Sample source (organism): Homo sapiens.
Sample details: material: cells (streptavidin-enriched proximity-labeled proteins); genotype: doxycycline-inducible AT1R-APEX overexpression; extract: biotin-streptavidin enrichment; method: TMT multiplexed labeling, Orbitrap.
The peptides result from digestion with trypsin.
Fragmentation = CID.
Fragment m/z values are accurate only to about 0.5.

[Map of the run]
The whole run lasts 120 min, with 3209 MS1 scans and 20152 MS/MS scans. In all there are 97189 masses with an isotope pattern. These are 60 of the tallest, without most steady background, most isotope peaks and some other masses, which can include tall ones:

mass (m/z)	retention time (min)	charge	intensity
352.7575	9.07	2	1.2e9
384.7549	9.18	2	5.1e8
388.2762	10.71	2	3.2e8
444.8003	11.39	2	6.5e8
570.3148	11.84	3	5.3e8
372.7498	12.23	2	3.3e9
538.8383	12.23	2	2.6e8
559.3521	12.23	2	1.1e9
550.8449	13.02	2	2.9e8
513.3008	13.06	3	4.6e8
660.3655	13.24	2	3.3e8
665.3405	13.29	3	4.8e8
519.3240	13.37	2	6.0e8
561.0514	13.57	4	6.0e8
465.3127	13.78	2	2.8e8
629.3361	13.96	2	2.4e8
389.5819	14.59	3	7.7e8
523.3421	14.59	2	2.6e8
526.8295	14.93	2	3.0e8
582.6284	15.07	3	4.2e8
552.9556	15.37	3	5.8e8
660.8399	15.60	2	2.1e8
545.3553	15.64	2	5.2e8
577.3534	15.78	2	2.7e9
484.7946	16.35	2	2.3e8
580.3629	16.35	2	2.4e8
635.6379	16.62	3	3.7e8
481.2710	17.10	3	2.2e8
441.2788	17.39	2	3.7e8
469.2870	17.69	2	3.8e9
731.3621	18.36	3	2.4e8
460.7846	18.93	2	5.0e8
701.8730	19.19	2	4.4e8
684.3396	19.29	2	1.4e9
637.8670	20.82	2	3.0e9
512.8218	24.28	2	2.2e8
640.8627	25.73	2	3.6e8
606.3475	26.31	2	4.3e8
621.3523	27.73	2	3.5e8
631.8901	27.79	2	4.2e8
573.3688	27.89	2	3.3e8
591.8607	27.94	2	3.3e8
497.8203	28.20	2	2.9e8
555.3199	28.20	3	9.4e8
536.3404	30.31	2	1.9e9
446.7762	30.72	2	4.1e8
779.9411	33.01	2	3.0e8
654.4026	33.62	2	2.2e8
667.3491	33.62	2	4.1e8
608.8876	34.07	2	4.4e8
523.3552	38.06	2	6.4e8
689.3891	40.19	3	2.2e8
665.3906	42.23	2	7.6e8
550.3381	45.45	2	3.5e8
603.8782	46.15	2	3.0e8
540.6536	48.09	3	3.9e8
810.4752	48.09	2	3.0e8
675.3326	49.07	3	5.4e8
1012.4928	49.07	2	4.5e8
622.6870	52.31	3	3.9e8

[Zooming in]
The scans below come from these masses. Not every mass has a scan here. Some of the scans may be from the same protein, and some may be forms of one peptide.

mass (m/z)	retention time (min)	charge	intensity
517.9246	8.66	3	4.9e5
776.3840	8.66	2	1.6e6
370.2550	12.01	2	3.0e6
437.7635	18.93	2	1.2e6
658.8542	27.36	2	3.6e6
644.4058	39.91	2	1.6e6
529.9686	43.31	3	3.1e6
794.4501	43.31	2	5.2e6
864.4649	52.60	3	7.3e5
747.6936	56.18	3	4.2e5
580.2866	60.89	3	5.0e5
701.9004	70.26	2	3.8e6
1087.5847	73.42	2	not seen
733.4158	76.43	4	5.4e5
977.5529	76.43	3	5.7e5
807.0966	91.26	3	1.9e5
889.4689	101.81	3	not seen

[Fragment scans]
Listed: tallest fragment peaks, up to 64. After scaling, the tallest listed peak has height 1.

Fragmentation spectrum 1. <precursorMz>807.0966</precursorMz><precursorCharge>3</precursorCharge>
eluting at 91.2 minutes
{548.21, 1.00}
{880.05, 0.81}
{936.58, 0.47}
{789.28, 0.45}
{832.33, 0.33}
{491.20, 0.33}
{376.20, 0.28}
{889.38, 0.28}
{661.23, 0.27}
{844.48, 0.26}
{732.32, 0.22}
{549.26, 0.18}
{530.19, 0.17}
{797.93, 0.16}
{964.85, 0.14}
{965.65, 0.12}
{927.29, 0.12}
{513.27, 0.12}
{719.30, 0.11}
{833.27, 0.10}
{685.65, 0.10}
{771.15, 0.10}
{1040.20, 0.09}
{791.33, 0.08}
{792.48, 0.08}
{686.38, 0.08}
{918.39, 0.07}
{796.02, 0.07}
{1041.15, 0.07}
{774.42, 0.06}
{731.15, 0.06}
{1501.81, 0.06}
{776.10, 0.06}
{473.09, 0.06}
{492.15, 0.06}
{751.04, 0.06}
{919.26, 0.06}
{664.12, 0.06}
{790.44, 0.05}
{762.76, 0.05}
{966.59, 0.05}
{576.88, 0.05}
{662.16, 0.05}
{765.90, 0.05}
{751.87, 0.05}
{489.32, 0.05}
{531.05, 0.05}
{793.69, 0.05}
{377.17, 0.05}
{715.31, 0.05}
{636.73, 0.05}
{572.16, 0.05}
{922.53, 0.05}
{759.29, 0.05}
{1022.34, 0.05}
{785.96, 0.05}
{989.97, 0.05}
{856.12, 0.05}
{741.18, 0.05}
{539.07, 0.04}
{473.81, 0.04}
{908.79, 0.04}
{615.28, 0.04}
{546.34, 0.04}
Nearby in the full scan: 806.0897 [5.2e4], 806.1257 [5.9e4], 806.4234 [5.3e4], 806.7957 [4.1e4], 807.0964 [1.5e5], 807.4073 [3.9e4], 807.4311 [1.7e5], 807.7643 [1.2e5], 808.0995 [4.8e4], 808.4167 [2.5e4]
Best match: [TMT6plex]-N[Deamidated]GVAFLGPPSEAMWALGDK[TMT6plex] - strong
Protein: Acetyl-CoA carboxylase 2 (ACACB, O00763)
Annotation:
m/z 548.21: y3
m/z 880.05: b15++
m/z 936.58: b16++
m/z 832.33: b6
m/z 491.20: y2
m/z 376.20: y1
m/z 889.38: b7
m/z 661.23: y4
m/z 844.48: b14++
m/z 732.32: y5
m/z 549.26: y3 isotope
m/z 530.19: y3-H2O
m/z 964.85: b17++
m/z 927.29: b16-H2O++
m/z 719.30: b5
m/z 833.27: b6 isotope
m/z 685.65: b12++
m/z 918.39: y6
m/z 492.15: y2 isotope
m/z 919.26: y6 isotope
m/z 576.88: b10-H2O++
m/z 662.16: y4 isotope
m/z 765.90: y12++
m/z 531.05: y3-H2O isotope
m/z 377.17: y1 isotope
m/z 715.31: y5-NH3
m/z 572.16: b4
m/z 1022.34: b18++

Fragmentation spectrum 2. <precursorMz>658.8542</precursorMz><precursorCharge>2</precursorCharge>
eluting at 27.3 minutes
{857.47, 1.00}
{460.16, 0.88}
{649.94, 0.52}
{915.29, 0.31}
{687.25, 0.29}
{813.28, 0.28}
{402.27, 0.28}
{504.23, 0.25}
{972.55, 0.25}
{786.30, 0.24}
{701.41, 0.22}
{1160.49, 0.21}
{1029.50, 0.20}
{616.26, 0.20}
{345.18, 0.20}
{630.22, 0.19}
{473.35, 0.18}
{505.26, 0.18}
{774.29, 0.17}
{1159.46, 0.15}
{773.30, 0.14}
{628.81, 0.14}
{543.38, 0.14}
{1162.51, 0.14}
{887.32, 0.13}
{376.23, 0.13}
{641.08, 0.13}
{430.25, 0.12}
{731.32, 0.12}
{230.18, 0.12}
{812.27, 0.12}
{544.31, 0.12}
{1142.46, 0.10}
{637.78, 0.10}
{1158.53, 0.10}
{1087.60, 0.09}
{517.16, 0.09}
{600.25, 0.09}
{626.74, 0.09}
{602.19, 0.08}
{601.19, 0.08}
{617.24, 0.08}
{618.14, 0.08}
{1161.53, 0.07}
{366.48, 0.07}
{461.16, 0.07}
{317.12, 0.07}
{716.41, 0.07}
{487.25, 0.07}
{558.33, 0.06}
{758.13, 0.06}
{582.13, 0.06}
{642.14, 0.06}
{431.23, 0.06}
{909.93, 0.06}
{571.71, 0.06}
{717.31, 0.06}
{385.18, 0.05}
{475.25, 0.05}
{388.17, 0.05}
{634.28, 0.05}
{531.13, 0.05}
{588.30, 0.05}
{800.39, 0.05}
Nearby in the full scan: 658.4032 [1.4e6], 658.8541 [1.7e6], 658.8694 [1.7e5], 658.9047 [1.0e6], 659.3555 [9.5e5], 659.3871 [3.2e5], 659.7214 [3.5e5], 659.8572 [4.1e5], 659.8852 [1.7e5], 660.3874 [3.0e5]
Best match: [TMT6plex]-DDGLGVENLR - very strong
Protein: Acetyl-CoA carboxylase 2 (ACACB, O00763)
Annotation:
m/z 857.47: y8
m/z 460.16: b2
m/z 649.94: precursor-H2O++
m/z 915.29: b7
m/z 687.25: y6 or b5
m/z 402.27: y3
m/z 972.55: y9
m/z 786.30: b6
m/z 1029.50: b8
m/z 345.18: b1
m/z 630.22: b4 or y5
m/z 1142.46: b9
m/z 517.16: b3
m/z 602.19: a4
m/z 461.16: b2 isotope
m/z 317.12: a1
m/z 385.18: y3-NH3
m/z 531.13: y4
m/z 800.39: y7

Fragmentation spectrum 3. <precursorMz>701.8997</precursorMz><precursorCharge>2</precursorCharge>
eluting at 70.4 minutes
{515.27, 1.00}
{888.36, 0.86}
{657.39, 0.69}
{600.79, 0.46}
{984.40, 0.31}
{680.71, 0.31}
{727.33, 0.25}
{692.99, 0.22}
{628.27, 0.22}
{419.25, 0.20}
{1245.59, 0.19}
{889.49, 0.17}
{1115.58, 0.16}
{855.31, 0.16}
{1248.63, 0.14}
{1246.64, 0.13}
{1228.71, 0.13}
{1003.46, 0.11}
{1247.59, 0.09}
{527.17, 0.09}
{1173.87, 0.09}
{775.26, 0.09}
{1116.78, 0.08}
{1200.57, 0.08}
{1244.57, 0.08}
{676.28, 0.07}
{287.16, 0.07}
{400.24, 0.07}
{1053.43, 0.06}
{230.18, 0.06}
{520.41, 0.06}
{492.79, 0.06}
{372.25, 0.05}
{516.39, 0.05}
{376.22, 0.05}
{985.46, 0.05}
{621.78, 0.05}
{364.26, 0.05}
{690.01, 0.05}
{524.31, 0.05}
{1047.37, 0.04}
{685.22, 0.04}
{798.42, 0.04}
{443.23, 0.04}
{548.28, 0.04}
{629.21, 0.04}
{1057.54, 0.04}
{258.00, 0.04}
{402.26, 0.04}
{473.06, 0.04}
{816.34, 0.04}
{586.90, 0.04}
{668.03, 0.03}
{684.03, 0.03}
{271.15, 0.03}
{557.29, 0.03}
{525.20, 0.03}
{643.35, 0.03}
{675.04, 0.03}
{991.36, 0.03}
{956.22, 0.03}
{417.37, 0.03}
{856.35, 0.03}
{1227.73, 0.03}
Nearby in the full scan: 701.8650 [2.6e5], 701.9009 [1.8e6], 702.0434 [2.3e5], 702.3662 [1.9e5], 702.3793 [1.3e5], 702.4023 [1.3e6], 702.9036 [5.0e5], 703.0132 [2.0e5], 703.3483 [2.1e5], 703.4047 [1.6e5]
Best match: [TMT6plex]-GLDLVQEMIR - very strong
Protein: Propionyl-CoA carboxylase alpha chain, mitochondrial (PCCA, P05165)
Annotation:
m/z 515.27: b3
m/z 888.36: y7
m/z 984.40: b7
m/z 727.33: b5
m/z 692.99: precursor-H2O++
m/z 628.27: b4
m/z 419.25: y3
m/z 889.49: y7 isotope
m/z 1115.58: b8
m/z 855.31: b6
m/z 1228.71: b9
m/z 1003.46: y8
m/z 775.26: y6
m/z 1200.57: a9
m/z 676.28: y5
m/z 287.16: b1
m/z 400.24: b2
m/z 372.25: a2
m/z 516.39: b3 isotope
m/z 548.28: y4
m/z 629.21: b4 isotope
m/z 402.26: y3-NH3
m/z 271.15: y2-NH3
m/z 856.35: b6 isotope

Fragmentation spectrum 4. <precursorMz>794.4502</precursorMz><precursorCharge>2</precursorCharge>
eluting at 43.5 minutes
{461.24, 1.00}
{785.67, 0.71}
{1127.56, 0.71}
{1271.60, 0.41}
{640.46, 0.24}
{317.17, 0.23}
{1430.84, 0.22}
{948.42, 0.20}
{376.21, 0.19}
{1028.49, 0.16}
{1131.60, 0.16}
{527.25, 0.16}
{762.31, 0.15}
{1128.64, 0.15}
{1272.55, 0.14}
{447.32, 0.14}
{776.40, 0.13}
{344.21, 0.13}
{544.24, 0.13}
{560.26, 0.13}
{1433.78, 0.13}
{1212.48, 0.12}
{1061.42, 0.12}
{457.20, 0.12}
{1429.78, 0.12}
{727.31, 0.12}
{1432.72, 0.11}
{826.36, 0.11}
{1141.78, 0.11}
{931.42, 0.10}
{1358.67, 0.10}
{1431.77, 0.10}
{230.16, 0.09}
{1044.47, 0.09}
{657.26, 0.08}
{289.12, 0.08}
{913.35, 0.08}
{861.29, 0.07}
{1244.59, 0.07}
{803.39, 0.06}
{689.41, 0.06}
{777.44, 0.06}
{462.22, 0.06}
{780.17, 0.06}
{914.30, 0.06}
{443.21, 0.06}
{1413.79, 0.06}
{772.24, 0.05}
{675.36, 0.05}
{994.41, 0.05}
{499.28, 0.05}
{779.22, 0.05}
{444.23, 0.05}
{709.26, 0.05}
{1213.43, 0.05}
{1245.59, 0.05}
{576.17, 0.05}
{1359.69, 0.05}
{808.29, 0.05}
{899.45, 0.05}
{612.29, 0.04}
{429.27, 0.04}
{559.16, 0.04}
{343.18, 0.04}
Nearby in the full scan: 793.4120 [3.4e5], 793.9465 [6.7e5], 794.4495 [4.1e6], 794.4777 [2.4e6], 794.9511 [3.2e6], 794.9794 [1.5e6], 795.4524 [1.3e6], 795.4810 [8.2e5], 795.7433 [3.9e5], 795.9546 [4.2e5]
Best match: [TMT6plex]-SPLLSVSVDGTQR - very strong
Protein: Propionyl-CoA carboxylase alpha chain, mitochondrial (PCCA, P05165)
Annotation:
m/z 461.24: y4
m/z 785.67: precursor-H2O++
m/z 1127.56: b9
m/z 1271.60: y12
m/z 640.46: b4
m/z 317.17: b1
m/z 948.42: y9
m/z 527.25: b3
m/z 762.31: y7
m/z 1128.64: b9 isotope
m/z 1272.55: y12 isotope
m/z 1061.42: y10
m/z 727.31: b5
m/z 826.36: b6
m/z 931.42: y9-NH3
m/z 1044.47: y10-NH3
m/z 657.26: y6-H2O
m/z 289.12: a1
m/z 913.35: b7
m/z 861.29: y8
m/z 462.22: y4 isotope
m/z 443.21: y4-H2O
m/z 1413.79: b12
m/z 675.36: y6
m/z 994.41: b8-H2O
m/z 499.28: a3
m/z 709.26: b5-H2O
m/z 576.17: y5
m/z 612.29: a4
m/z 559.16: y5-NH3

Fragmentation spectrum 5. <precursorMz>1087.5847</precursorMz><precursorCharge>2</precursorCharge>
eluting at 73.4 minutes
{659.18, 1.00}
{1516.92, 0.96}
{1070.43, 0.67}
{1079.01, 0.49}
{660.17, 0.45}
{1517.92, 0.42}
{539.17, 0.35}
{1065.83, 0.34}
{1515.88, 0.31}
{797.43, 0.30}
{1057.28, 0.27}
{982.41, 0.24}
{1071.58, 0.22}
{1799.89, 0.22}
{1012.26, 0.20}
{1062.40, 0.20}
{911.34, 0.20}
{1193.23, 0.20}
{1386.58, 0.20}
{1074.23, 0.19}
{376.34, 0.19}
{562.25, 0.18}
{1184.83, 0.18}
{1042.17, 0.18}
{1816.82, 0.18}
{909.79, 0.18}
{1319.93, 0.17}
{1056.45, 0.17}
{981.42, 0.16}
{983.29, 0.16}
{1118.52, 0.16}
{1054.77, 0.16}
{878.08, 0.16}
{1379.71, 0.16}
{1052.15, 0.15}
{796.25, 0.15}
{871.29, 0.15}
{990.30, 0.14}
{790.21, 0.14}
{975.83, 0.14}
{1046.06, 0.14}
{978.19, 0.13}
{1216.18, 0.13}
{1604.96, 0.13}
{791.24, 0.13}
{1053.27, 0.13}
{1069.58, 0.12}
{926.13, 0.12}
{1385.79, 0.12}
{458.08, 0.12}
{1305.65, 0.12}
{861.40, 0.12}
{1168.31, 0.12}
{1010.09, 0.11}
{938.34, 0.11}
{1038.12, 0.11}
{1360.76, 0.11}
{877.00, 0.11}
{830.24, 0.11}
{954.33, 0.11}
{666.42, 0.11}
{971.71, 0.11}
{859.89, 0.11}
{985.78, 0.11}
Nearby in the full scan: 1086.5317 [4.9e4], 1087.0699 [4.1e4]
Best match: [TMT6plex]-EAGGN[Deamidated]MSIQFLGTVYK[TMT6plex] - strong
Protein: Propionyl-CoA carboxylase alpha chain, mitochondrial (PCCA, P05165)
Annotation:
m/z 659.18: b5
m/z 1079.01: precursor-H2O++
m/z 660.17: b5 isotope
m/z 539.17: y2
m/z 1515.88: y11
m/z 376.34: y1
m/z 1184.83: y8
m/z 909.79: y6
m/z 1056.45: y7
m/z 1118.52: b9
m/z 790.21: b6
m/z 1360.76: b11-H2O

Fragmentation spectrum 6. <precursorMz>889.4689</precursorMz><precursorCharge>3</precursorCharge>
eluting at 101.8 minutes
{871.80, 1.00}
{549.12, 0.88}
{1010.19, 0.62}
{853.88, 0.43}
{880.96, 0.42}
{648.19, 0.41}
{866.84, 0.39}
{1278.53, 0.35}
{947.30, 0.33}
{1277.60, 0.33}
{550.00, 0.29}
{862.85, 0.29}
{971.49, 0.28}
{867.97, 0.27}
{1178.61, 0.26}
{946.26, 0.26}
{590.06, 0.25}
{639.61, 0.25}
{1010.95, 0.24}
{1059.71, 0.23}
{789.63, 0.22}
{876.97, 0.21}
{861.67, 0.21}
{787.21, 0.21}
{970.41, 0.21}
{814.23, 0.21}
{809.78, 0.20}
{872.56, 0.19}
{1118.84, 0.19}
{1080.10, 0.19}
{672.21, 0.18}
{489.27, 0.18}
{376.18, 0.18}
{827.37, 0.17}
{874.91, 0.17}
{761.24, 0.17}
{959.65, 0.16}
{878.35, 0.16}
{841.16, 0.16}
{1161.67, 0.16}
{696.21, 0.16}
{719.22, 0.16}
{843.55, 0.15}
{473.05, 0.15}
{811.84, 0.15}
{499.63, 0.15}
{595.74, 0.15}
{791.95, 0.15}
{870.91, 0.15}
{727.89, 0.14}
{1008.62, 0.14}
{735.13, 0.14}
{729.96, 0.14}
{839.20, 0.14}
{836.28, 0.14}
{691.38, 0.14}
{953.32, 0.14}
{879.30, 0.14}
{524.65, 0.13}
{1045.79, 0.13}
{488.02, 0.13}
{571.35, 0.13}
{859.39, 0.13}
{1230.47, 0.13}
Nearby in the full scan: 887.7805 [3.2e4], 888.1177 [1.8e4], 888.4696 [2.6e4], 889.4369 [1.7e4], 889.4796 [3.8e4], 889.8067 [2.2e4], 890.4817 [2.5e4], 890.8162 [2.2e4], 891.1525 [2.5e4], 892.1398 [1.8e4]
Best match: [TMT6plex]-DILTYTELVLDSQGQLVEMNR - strong
Protein: Acetyl-CoA carboxylase 2 (ACACB, O00763)
Annotation:
m/z 549.12: y4
m/z 1010.19: b16++
m/z 648.19: y5
m/z 1277.60: b9
m/z 550.00: y4 isotope
m/z 1178.61: b8
m/z 946.26: y8
m/z 1059.71: b17++
m/z 672.21: b4
m/z 761.24: y6
m/z 1161.67: y20++
m/z 953.32: b15++
m/z 571.35: b3

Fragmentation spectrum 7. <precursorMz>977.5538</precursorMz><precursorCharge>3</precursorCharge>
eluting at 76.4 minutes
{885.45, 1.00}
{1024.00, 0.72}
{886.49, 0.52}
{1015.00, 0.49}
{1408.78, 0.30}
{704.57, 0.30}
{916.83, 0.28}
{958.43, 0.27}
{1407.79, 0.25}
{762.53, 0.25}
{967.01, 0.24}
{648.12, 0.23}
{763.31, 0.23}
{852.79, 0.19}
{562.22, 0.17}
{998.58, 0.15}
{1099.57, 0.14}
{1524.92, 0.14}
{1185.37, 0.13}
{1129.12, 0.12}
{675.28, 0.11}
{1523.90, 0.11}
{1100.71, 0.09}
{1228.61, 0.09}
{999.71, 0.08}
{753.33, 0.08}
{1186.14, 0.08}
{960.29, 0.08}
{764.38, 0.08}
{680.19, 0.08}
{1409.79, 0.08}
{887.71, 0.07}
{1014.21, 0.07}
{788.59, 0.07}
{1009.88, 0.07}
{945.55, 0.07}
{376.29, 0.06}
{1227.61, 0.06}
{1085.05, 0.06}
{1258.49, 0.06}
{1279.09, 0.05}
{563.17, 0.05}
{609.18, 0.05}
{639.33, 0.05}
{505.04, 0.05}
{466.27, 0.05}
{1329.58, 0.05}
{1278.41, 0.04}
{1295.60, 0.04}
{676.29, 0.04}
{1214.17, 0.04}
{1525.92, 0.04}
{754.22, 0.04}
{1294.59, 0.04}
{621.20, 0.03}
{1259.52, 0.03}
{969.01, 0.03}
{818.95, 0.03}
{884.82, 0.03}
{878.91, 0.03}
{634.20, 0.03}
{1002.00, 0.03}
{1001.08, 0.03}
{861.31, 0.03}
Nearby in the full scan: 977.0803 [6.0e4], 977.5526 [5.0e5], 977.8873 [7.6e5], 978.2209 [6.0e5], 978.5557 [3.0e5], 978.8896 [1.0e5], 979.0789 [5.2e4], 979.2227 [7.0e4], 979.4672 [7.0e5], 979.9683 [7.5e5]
Best match: [TMT6plex]-VHPAEPFTGELPAQQTLPILGEK[TMT6plex] - very strong
Protein: Acetyl-CoA carboxylase 2 (ACACB, O00763)
Annotation:
m/z 885.45: y6
m/z 1024.00: b17++
m/z 886.49: y6 isotope
m/z 1015.00: b17-NH3++ or b17-H2O++
m/z 1408.78: y11-H2O
m/z 704.57: b11++
m/z 916.83: b15++
m/z 958.43: b16-NH3++ or b16-H2O++
m/z 1407.79: b11
m/z 762.53: y12++
m/z 967.01: b16++
m/z 648.12: b10++
m/z 852.79: b14++
m/z 562.22: y3
m/z 998.58: y7
m/z 1099.57: y8
m/z 1185.37: b20++
m/z 675.28: y4
m/z 1523.90: y12
m/z 1100.71: y8 isotope
m/z 999.71: y7 isotope
m/z 753.33: b12++ or y12-H2O++
m/z 1409.79: y11-H2O isotope
m/z 376.29: y1
m/z 1227.61: y9
m/z 1085.05: y18++
m/z 466.27: b2
m/z 676.29: y4 isotope
m/z 1294.59: b10
m/z 818.95: y13++
m/z 634.20: b4

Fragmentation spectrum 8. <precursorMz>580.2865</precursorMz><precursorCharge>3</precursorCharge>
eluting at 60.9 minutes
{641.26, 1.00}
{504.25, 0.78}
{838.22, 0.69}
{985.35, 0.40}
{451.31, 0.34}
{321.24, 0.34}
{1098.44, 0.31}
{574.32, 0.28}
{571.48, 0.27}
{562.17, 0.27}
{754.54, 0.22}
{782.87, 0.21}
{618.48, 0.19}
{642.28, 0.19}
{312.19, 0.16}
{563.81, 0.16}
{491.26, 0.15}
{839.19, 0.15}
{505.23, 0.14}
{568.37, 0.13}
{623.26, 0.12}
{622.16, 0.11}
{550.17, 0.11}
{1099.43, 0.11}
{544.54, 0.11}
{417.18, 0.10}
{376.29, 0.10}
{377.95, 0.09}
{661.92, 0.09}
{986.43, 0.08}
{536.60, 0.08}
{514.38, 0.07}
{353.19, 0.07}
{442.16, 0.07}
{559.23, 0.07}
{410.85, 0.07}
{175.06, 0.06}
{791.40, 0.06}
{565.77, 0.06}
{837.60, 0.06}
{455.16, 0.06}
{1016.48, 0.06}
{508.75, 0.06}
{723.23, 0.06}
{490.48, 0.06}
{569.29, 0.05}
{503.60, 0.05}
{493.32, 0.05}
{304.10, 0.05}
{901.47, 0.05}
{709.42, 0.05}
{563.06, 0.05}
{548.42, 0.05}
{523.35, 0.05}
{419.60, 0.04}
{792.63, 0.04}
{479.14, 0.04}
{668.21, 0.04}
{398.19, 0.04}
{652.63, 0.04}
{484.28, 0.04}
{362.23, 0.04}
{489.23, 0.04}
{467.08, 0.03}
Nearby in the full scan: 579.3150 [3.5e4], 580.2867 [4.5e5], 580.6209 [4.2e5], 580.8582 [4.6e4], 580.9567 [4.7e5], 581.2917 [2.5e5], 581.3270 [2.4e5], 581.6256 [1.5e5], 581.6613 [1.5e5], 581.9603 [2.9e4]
Best match: [TMT6plex]-TC[Carbamidomethyl]MTDFLHSLER - very strong
Protein: Acetyl-CoA carboxylase 2 (ACACB, O00763)
Annotation:
m/z 641.26: y5
m/z 504.25: y4
m/z 838.22: b5
m/z 985.35: b6
m/z 451.31: y7++
m/z 321.24: y5++
m/z 1098.44: b7
m/z 574.32: precursor-H2O+++
m/z 754.54: y6
m/z 782.87: b11++
m/z 618.48: b8++
m/z 642.28: y5 isotope
m/z 491.26: b2
m/z 839.19: b5 isotope
m/z 505.23: y4 isotope
m/z 623.26: y5-H2O
m/z 622.16: b3
m/z 550.17: b7++ or y9-H2O++
m/z 1099.43: b7 isotope
m/z 417.18: y3
m/z 377.95: y6++
m/z 661.92: b9++
m/z 986.43: b6 isotope
m/z 559.23: y9++
m/z 175.06: y1
m/z 1016.48: y8
m/z 508.75: y8++
m/z 723.23: b4
m/z 493.32: b6++
m/z 304.10: y2
m/z 901.47: y7
m/z 484.28: b6-H2O++

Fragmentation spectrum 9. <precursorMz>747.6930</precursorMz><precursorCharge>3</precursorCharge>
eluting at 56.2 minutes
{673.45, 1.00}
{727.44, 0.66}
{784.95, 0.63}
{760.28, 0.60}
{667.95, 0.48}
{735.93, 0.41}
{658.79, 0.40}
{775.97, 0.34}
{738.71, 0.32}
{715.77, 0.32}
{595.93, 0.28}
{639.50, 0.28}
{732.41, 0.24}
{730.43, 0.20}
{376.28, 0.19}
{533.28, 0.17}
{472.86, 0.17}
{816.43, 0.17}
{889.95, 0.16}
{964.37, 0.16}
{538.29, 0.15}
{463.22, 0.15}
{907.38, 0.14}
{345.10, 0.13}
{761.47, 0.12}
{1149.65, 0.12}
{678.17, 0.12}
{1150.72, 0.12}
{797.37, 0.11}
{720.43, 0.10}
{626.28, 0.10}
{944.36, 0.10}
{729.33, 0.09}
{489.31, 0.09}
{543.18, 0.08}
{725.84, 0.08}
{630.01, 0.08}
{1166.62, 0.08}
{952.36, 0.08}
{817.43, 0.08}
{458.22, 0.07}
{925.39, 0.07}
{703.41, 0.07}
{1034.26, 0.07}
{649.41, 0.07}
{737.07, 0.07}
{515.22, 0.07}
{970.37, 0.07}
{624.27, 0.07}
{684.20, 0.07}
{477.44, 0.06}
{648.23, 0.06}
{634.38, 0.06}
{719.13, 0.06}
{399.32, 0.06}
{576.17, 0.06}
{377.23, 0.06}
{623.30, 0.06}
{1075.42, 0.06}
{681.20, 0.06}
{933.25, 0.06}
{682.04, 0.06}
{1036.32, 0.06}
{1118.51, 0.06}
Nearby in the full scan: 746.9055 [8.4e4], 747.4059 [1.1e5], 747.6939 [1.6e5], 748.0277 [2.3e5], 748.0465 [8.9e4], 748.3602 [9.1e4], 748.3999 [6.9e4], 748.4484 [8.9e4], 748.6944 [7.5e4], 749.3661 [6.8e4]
Best match: [TMT6plex]-HSTELFMDSGFSPLC[Carbamidomethyl]QR - very strong
Protein: Acetyl-CoA carboxylase 2 (ACACB, O00763)
Annotation:
m/z 673.45: y5
m/z 784.95: b12++
m/z 760.28: y6
m/z 667.95: b10++
m/z 658.79: b10-H2O++
m/z 775.97: b12-H2O++
m/z 595.93: b8++
m/z 639.50: b9++
m/z 732.41: b11-H2O++
m/z 472.86: b6++
m/z 889.95: b14++
m/z 964.37: y8
m/z 538.29: b7++
m/z 463.22: y3
m/z 907.38: y7
m/z 761.47: y6 isotope
m/z 797.37: b5
m/z 944.36: b6
m/z 1166.62: y10
m/z 649.41: y11++
m/z 684.20: b4
m/z 399.32: b5++
m/z 576.17: y4
m/z 1075.42: b7

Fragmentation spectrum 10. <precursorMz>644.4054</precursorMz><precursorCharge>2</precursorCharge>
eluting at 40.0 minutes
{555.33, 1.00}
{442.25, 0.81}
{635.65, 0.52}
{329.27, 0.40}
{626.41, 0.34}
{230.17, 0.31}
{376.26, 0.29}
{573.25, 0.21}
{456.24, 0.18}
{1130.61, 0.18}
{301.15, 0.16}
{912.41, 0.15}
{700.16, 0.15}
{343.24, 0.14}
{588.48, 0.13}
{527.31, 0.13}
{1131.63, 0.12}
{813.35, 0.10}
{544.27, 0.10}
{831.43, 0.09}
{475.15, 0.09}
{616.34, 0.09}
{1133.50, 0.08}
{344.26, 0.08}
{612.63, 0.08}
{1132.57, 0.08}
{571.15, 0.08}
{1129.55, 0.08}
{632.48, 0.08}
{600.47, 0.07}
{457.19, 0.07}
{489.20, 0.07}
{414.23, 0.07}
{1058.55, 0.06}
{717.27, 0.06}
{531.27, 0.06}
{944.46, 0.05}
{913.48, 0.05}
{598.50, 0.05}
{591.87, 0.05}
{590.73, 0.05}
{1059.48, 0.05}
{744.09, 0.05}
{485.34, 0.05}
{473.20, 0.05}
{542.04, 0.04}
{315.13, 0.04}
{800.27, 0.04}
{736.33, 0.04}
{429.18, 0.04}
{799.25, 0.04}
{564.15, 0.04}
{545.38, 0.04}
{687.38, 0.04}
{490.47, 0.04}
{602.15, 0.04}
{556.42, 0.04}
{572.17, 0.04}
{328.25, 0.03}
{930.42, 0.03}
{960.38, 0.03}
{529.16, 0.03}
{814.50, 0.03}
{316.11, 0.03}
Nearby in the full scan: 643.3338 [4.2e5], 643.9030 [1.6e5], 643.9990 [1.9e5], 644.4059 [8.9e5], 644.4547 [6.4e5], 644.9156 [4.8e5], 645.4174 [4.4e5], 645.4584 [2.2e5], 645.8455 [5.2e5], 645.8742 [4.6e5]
Best match: [TMT6plex]-QVNEVLK[TMT6plex] - very strong
Protein: Hemicentin-1 (HMCN1, Q96RW7)
Annotation:
m/z 635.65: precursor-H2O++
m/z 376.26: y1
m/z 912.41: b6
m/z 700.16: b4
m/z 588.48: y3
m/z 813.35: y5-H2O
m/z 831.43: y5
m/z 571.15: b3
m/z 489.20: y2
m/z 717.27: y4
m/z 429.18: a2
m/z 799.25: b5
m/z 572.17: b3 isotope
m/z 930.42: y6

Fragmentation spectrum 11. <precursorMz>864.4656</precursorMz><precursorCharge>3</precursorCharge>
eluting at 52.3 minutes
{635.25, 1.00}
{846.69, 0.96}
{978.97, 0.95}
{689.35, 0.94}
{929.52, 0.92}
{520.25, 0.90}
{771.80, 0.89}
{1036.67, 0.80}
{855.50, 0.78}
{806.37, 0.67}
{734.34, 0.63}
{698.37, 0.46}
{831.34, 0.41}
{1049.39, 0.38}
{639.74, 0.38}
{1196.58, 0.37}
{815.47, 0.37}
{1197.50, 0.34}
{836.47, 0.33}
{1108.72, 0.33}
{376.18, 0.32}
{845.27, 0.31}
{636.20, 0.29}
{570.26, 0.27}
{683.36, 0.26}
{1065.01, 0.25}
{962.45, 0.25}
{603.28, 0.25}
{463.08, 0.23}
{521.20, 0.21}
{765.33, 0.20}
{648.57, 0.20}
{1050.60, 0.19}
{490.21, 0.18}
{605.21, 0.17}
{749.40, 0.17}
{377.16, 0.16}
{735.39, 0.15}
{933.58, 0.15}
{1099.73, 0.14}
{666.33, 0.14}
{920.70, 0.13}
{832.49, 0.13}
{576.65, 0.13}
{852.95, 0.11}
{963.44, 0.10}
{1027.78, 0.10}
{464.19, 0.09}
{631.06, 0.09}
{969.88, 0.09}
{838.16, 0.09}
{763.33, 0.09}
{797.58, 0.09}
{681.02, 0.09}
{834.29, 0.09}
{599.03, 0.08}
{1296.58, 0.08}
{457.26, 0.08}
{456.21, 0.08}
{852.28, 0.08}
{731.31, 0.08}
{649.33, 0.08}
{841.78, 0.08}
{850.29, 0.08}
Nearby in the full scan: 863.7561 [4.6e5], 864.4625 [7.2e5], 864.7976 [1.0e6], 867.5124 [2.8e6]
Best match: [TMT6plex]-VHTVVASNN[Deamidated]GSVFSVEVDGSK[TMT6plex] - moderate; alternatively [TMT6plex]-VHTVVASN[Deamidated]NGSVFSVEVDGSK[TMT6plex] - very weak
The site of the modification is ambiguous.
Protein: Propionyl-CoA carboxylase alpha chain, mitochondrial (PCCA, P05165)
Annotation, taking the likeliest candidate:
m/z 635.25: y4
m/z 978.97: b17++
m/z 689.35: b12-H2O++
m/z 929.52: b16++
m/z 520.25: y3
m/z 771.80: b13++
m/z 1036.67: b18++
m/z 806.37: b14-H2O++
m/z 734.34: y5
m/z 698.37: b12++
m/z 1049.39: y8
m/z 1196.58: y9
m/z 815.47: b14++
m/z 1197.50: y9 isotope
m/z 836.47: b6
m/z 1108.72: b20++
m/z 376.18: y1
m/z 636.20: y4 isotope
m/z 1065.01: b19++
m/z 962.45: y7
m/z 463.08: y2
m/z 521.20: y3 isotope
m/z 765.33: b5
m/z 648.57: y10++ or b11++
m/z 605.21: b10++
m/z 735.39: y5 isotope
m/z 666.33: b4
m/z 576.65: b9++
m/z 464.19: y2 isotope
m/z 763.33: b13-NH3++ or b13-H2O++
m/z 599.03: y9++
m/z 1296.58: b11

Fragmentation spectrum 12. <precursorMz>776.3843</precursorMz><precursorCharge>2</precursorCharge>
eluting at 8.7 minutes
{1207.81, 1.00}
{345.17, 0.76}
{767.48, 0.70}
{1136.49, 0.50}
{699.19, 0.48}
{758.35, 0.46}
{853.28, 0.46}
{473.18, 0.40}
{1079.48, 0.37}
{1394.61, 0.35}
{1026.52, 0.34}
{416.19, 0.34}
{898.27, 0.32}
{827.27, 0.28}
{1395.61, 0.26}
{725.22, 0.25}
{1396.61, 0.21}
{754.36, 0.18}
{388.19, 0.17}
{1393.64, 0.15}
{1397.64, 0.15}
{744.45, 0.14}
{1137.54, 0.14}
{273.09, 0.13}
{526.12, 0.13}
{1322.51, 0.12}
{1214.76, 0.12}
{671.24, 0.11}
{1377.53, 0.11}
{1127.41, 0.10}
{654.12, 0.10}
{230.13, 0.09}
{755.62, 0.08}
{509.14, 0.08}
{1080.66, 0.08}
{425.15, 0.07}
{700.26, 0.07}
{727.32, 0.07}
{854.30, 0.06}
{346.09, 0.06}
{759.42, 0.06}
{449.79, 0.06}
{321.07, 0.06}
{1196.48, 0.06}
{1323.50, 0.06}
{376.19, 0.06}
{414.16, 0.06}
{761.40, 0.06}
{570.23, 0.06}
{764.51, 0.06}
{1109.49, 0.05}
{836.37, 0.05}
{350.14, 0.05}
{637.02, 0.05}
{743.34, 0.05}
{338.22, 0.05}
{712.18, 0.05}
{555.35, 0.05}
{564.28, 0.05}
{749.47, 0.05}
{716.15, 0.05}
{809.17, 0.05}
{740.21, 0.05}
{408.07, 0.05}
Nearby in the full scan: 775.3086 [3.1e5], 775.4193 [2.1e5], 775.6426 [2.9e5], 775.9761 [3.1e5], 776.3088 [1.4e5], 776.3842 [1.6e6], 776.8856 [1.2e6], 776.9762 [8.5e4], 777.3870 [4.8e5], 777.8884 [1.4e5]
Best match: [TMT6plex]-DAGPEQAQTSYR - very strong
Protein: Voltage-dependent calcium channel beta subunit-associated regulatory protein (CBARP, Q8N350)
Annotation:
m/z 1207.81: y11
m/z 345.17: b1
m/z 767.48: precursor-H2O++
m/z 1136.49: y10
m/z 699.19: b5
m/z 853.28: y7
m/z 473.18: b3
m/z 1079.48: y9
m/z 1026.52: b8
m/z 416.19: b2
m/z 898.27: b7
m/z 827.27: b6
m/z 725.22: y6
m/z 388.19: a2
m/z 1137.54: y10 isotope
m/z 526.12: y4
m/z 671.24: a5
m/z 1377.53: b11
m/z 1127.41: b9
m/z 654.12: y5
m/z 509.14: y4-NH3
m/z 1080.66: y9 isotope
m/z 425.15: y3
m/z 700.26: b5 isotope
m/z 854.30: y7 isotope
m/z 321.07: y2-NH3
m/z 1196.48: b10-H2O
m/z 570.23: b4
m/z 1109.49: b9-H2O
m/z 836.37: y7-NH3
m/z 338.22: y2
m/z 408.07: y3-NH3

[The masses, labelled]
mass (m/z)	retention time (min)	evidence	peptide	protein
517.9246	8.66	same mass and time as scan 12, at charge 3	[TMT6plex]-DAGPEQAQTSYR	CBARP
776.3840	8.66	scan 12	[TMT6plex]-DAGPEQAQTSYR	CBARP
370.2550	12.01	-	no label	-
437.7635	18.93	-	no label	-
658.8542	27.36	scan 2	[TMT6plex]-DDGLGVENLR	ACACB
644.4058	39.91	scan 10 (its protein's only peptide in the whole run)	[TMT6plex]-QVNEVLK[TMT6plex]	HMCN1 (rests on one peptide)
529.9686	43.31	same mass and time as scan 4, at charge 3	[TMT6plex]-SPLLSVSVDGTQR	PCCA
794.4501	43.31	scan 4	[TMT6plex]-SPLLSVSVDGTQR	PCCA
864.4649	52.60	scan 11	[TMT6plex]-VHTVVASNN[Deamidated]GSVFSVEVDGSK[TMT6plex] (site uncertain)	PCCA
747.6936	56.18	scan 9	[TMT6plex]-HSTELFMDSGFSPLC[Carbamidomethyl]QR	ACACB
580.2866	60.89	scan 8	[TMT6plex]-TC[Carbamidomethyl]MTDFLHSLER	ACACB
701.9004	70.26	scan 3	[TMT6plex]-GLDLVQEMIR	PCCA
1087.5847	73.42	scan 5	[TMT6plex]-EAGGN[Deamidated]MSIQFLGTVYK[TMT6plex]	PCCA
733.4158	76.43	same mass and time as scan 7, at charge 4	[TMT6plex]-VHPAEPFTGELPAQQTLPILGEK[TMT6plex]	ACACB
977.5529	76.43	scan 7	[TMT6plex]-VHPAEPFTGELPAQQTLPILGEK[TMT6plex]	ACACB
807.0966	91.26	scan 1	[TMT6plex]-N[Deamidated]GVAFLGPPSEAMWALGDK[TMT6plex]	ACACB
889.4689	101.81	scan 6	[TMT6plex]-DILTYTELVLDSQGQLVEMNR	ACACB

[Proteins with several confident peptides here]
- Scans 1, 2, 6, 7, 8 and 9: 6 peptides of Acetyl-CoA carboxylase 2 (ACACB, O00763). These scans cover residues 367-385, 789-800, 969-991, 1349-1365, 1741-1761 and 1900-1909 of its 2458 residues.
- Scans 3, 4, 5 and 11: 4 peptides of Propionyl-CoA carboxylase alpha chain, mitochondrial (PCCA, P05165). These scans cover residues 366-375, 569-589, 600-612 and 620-635 of its 728 residues.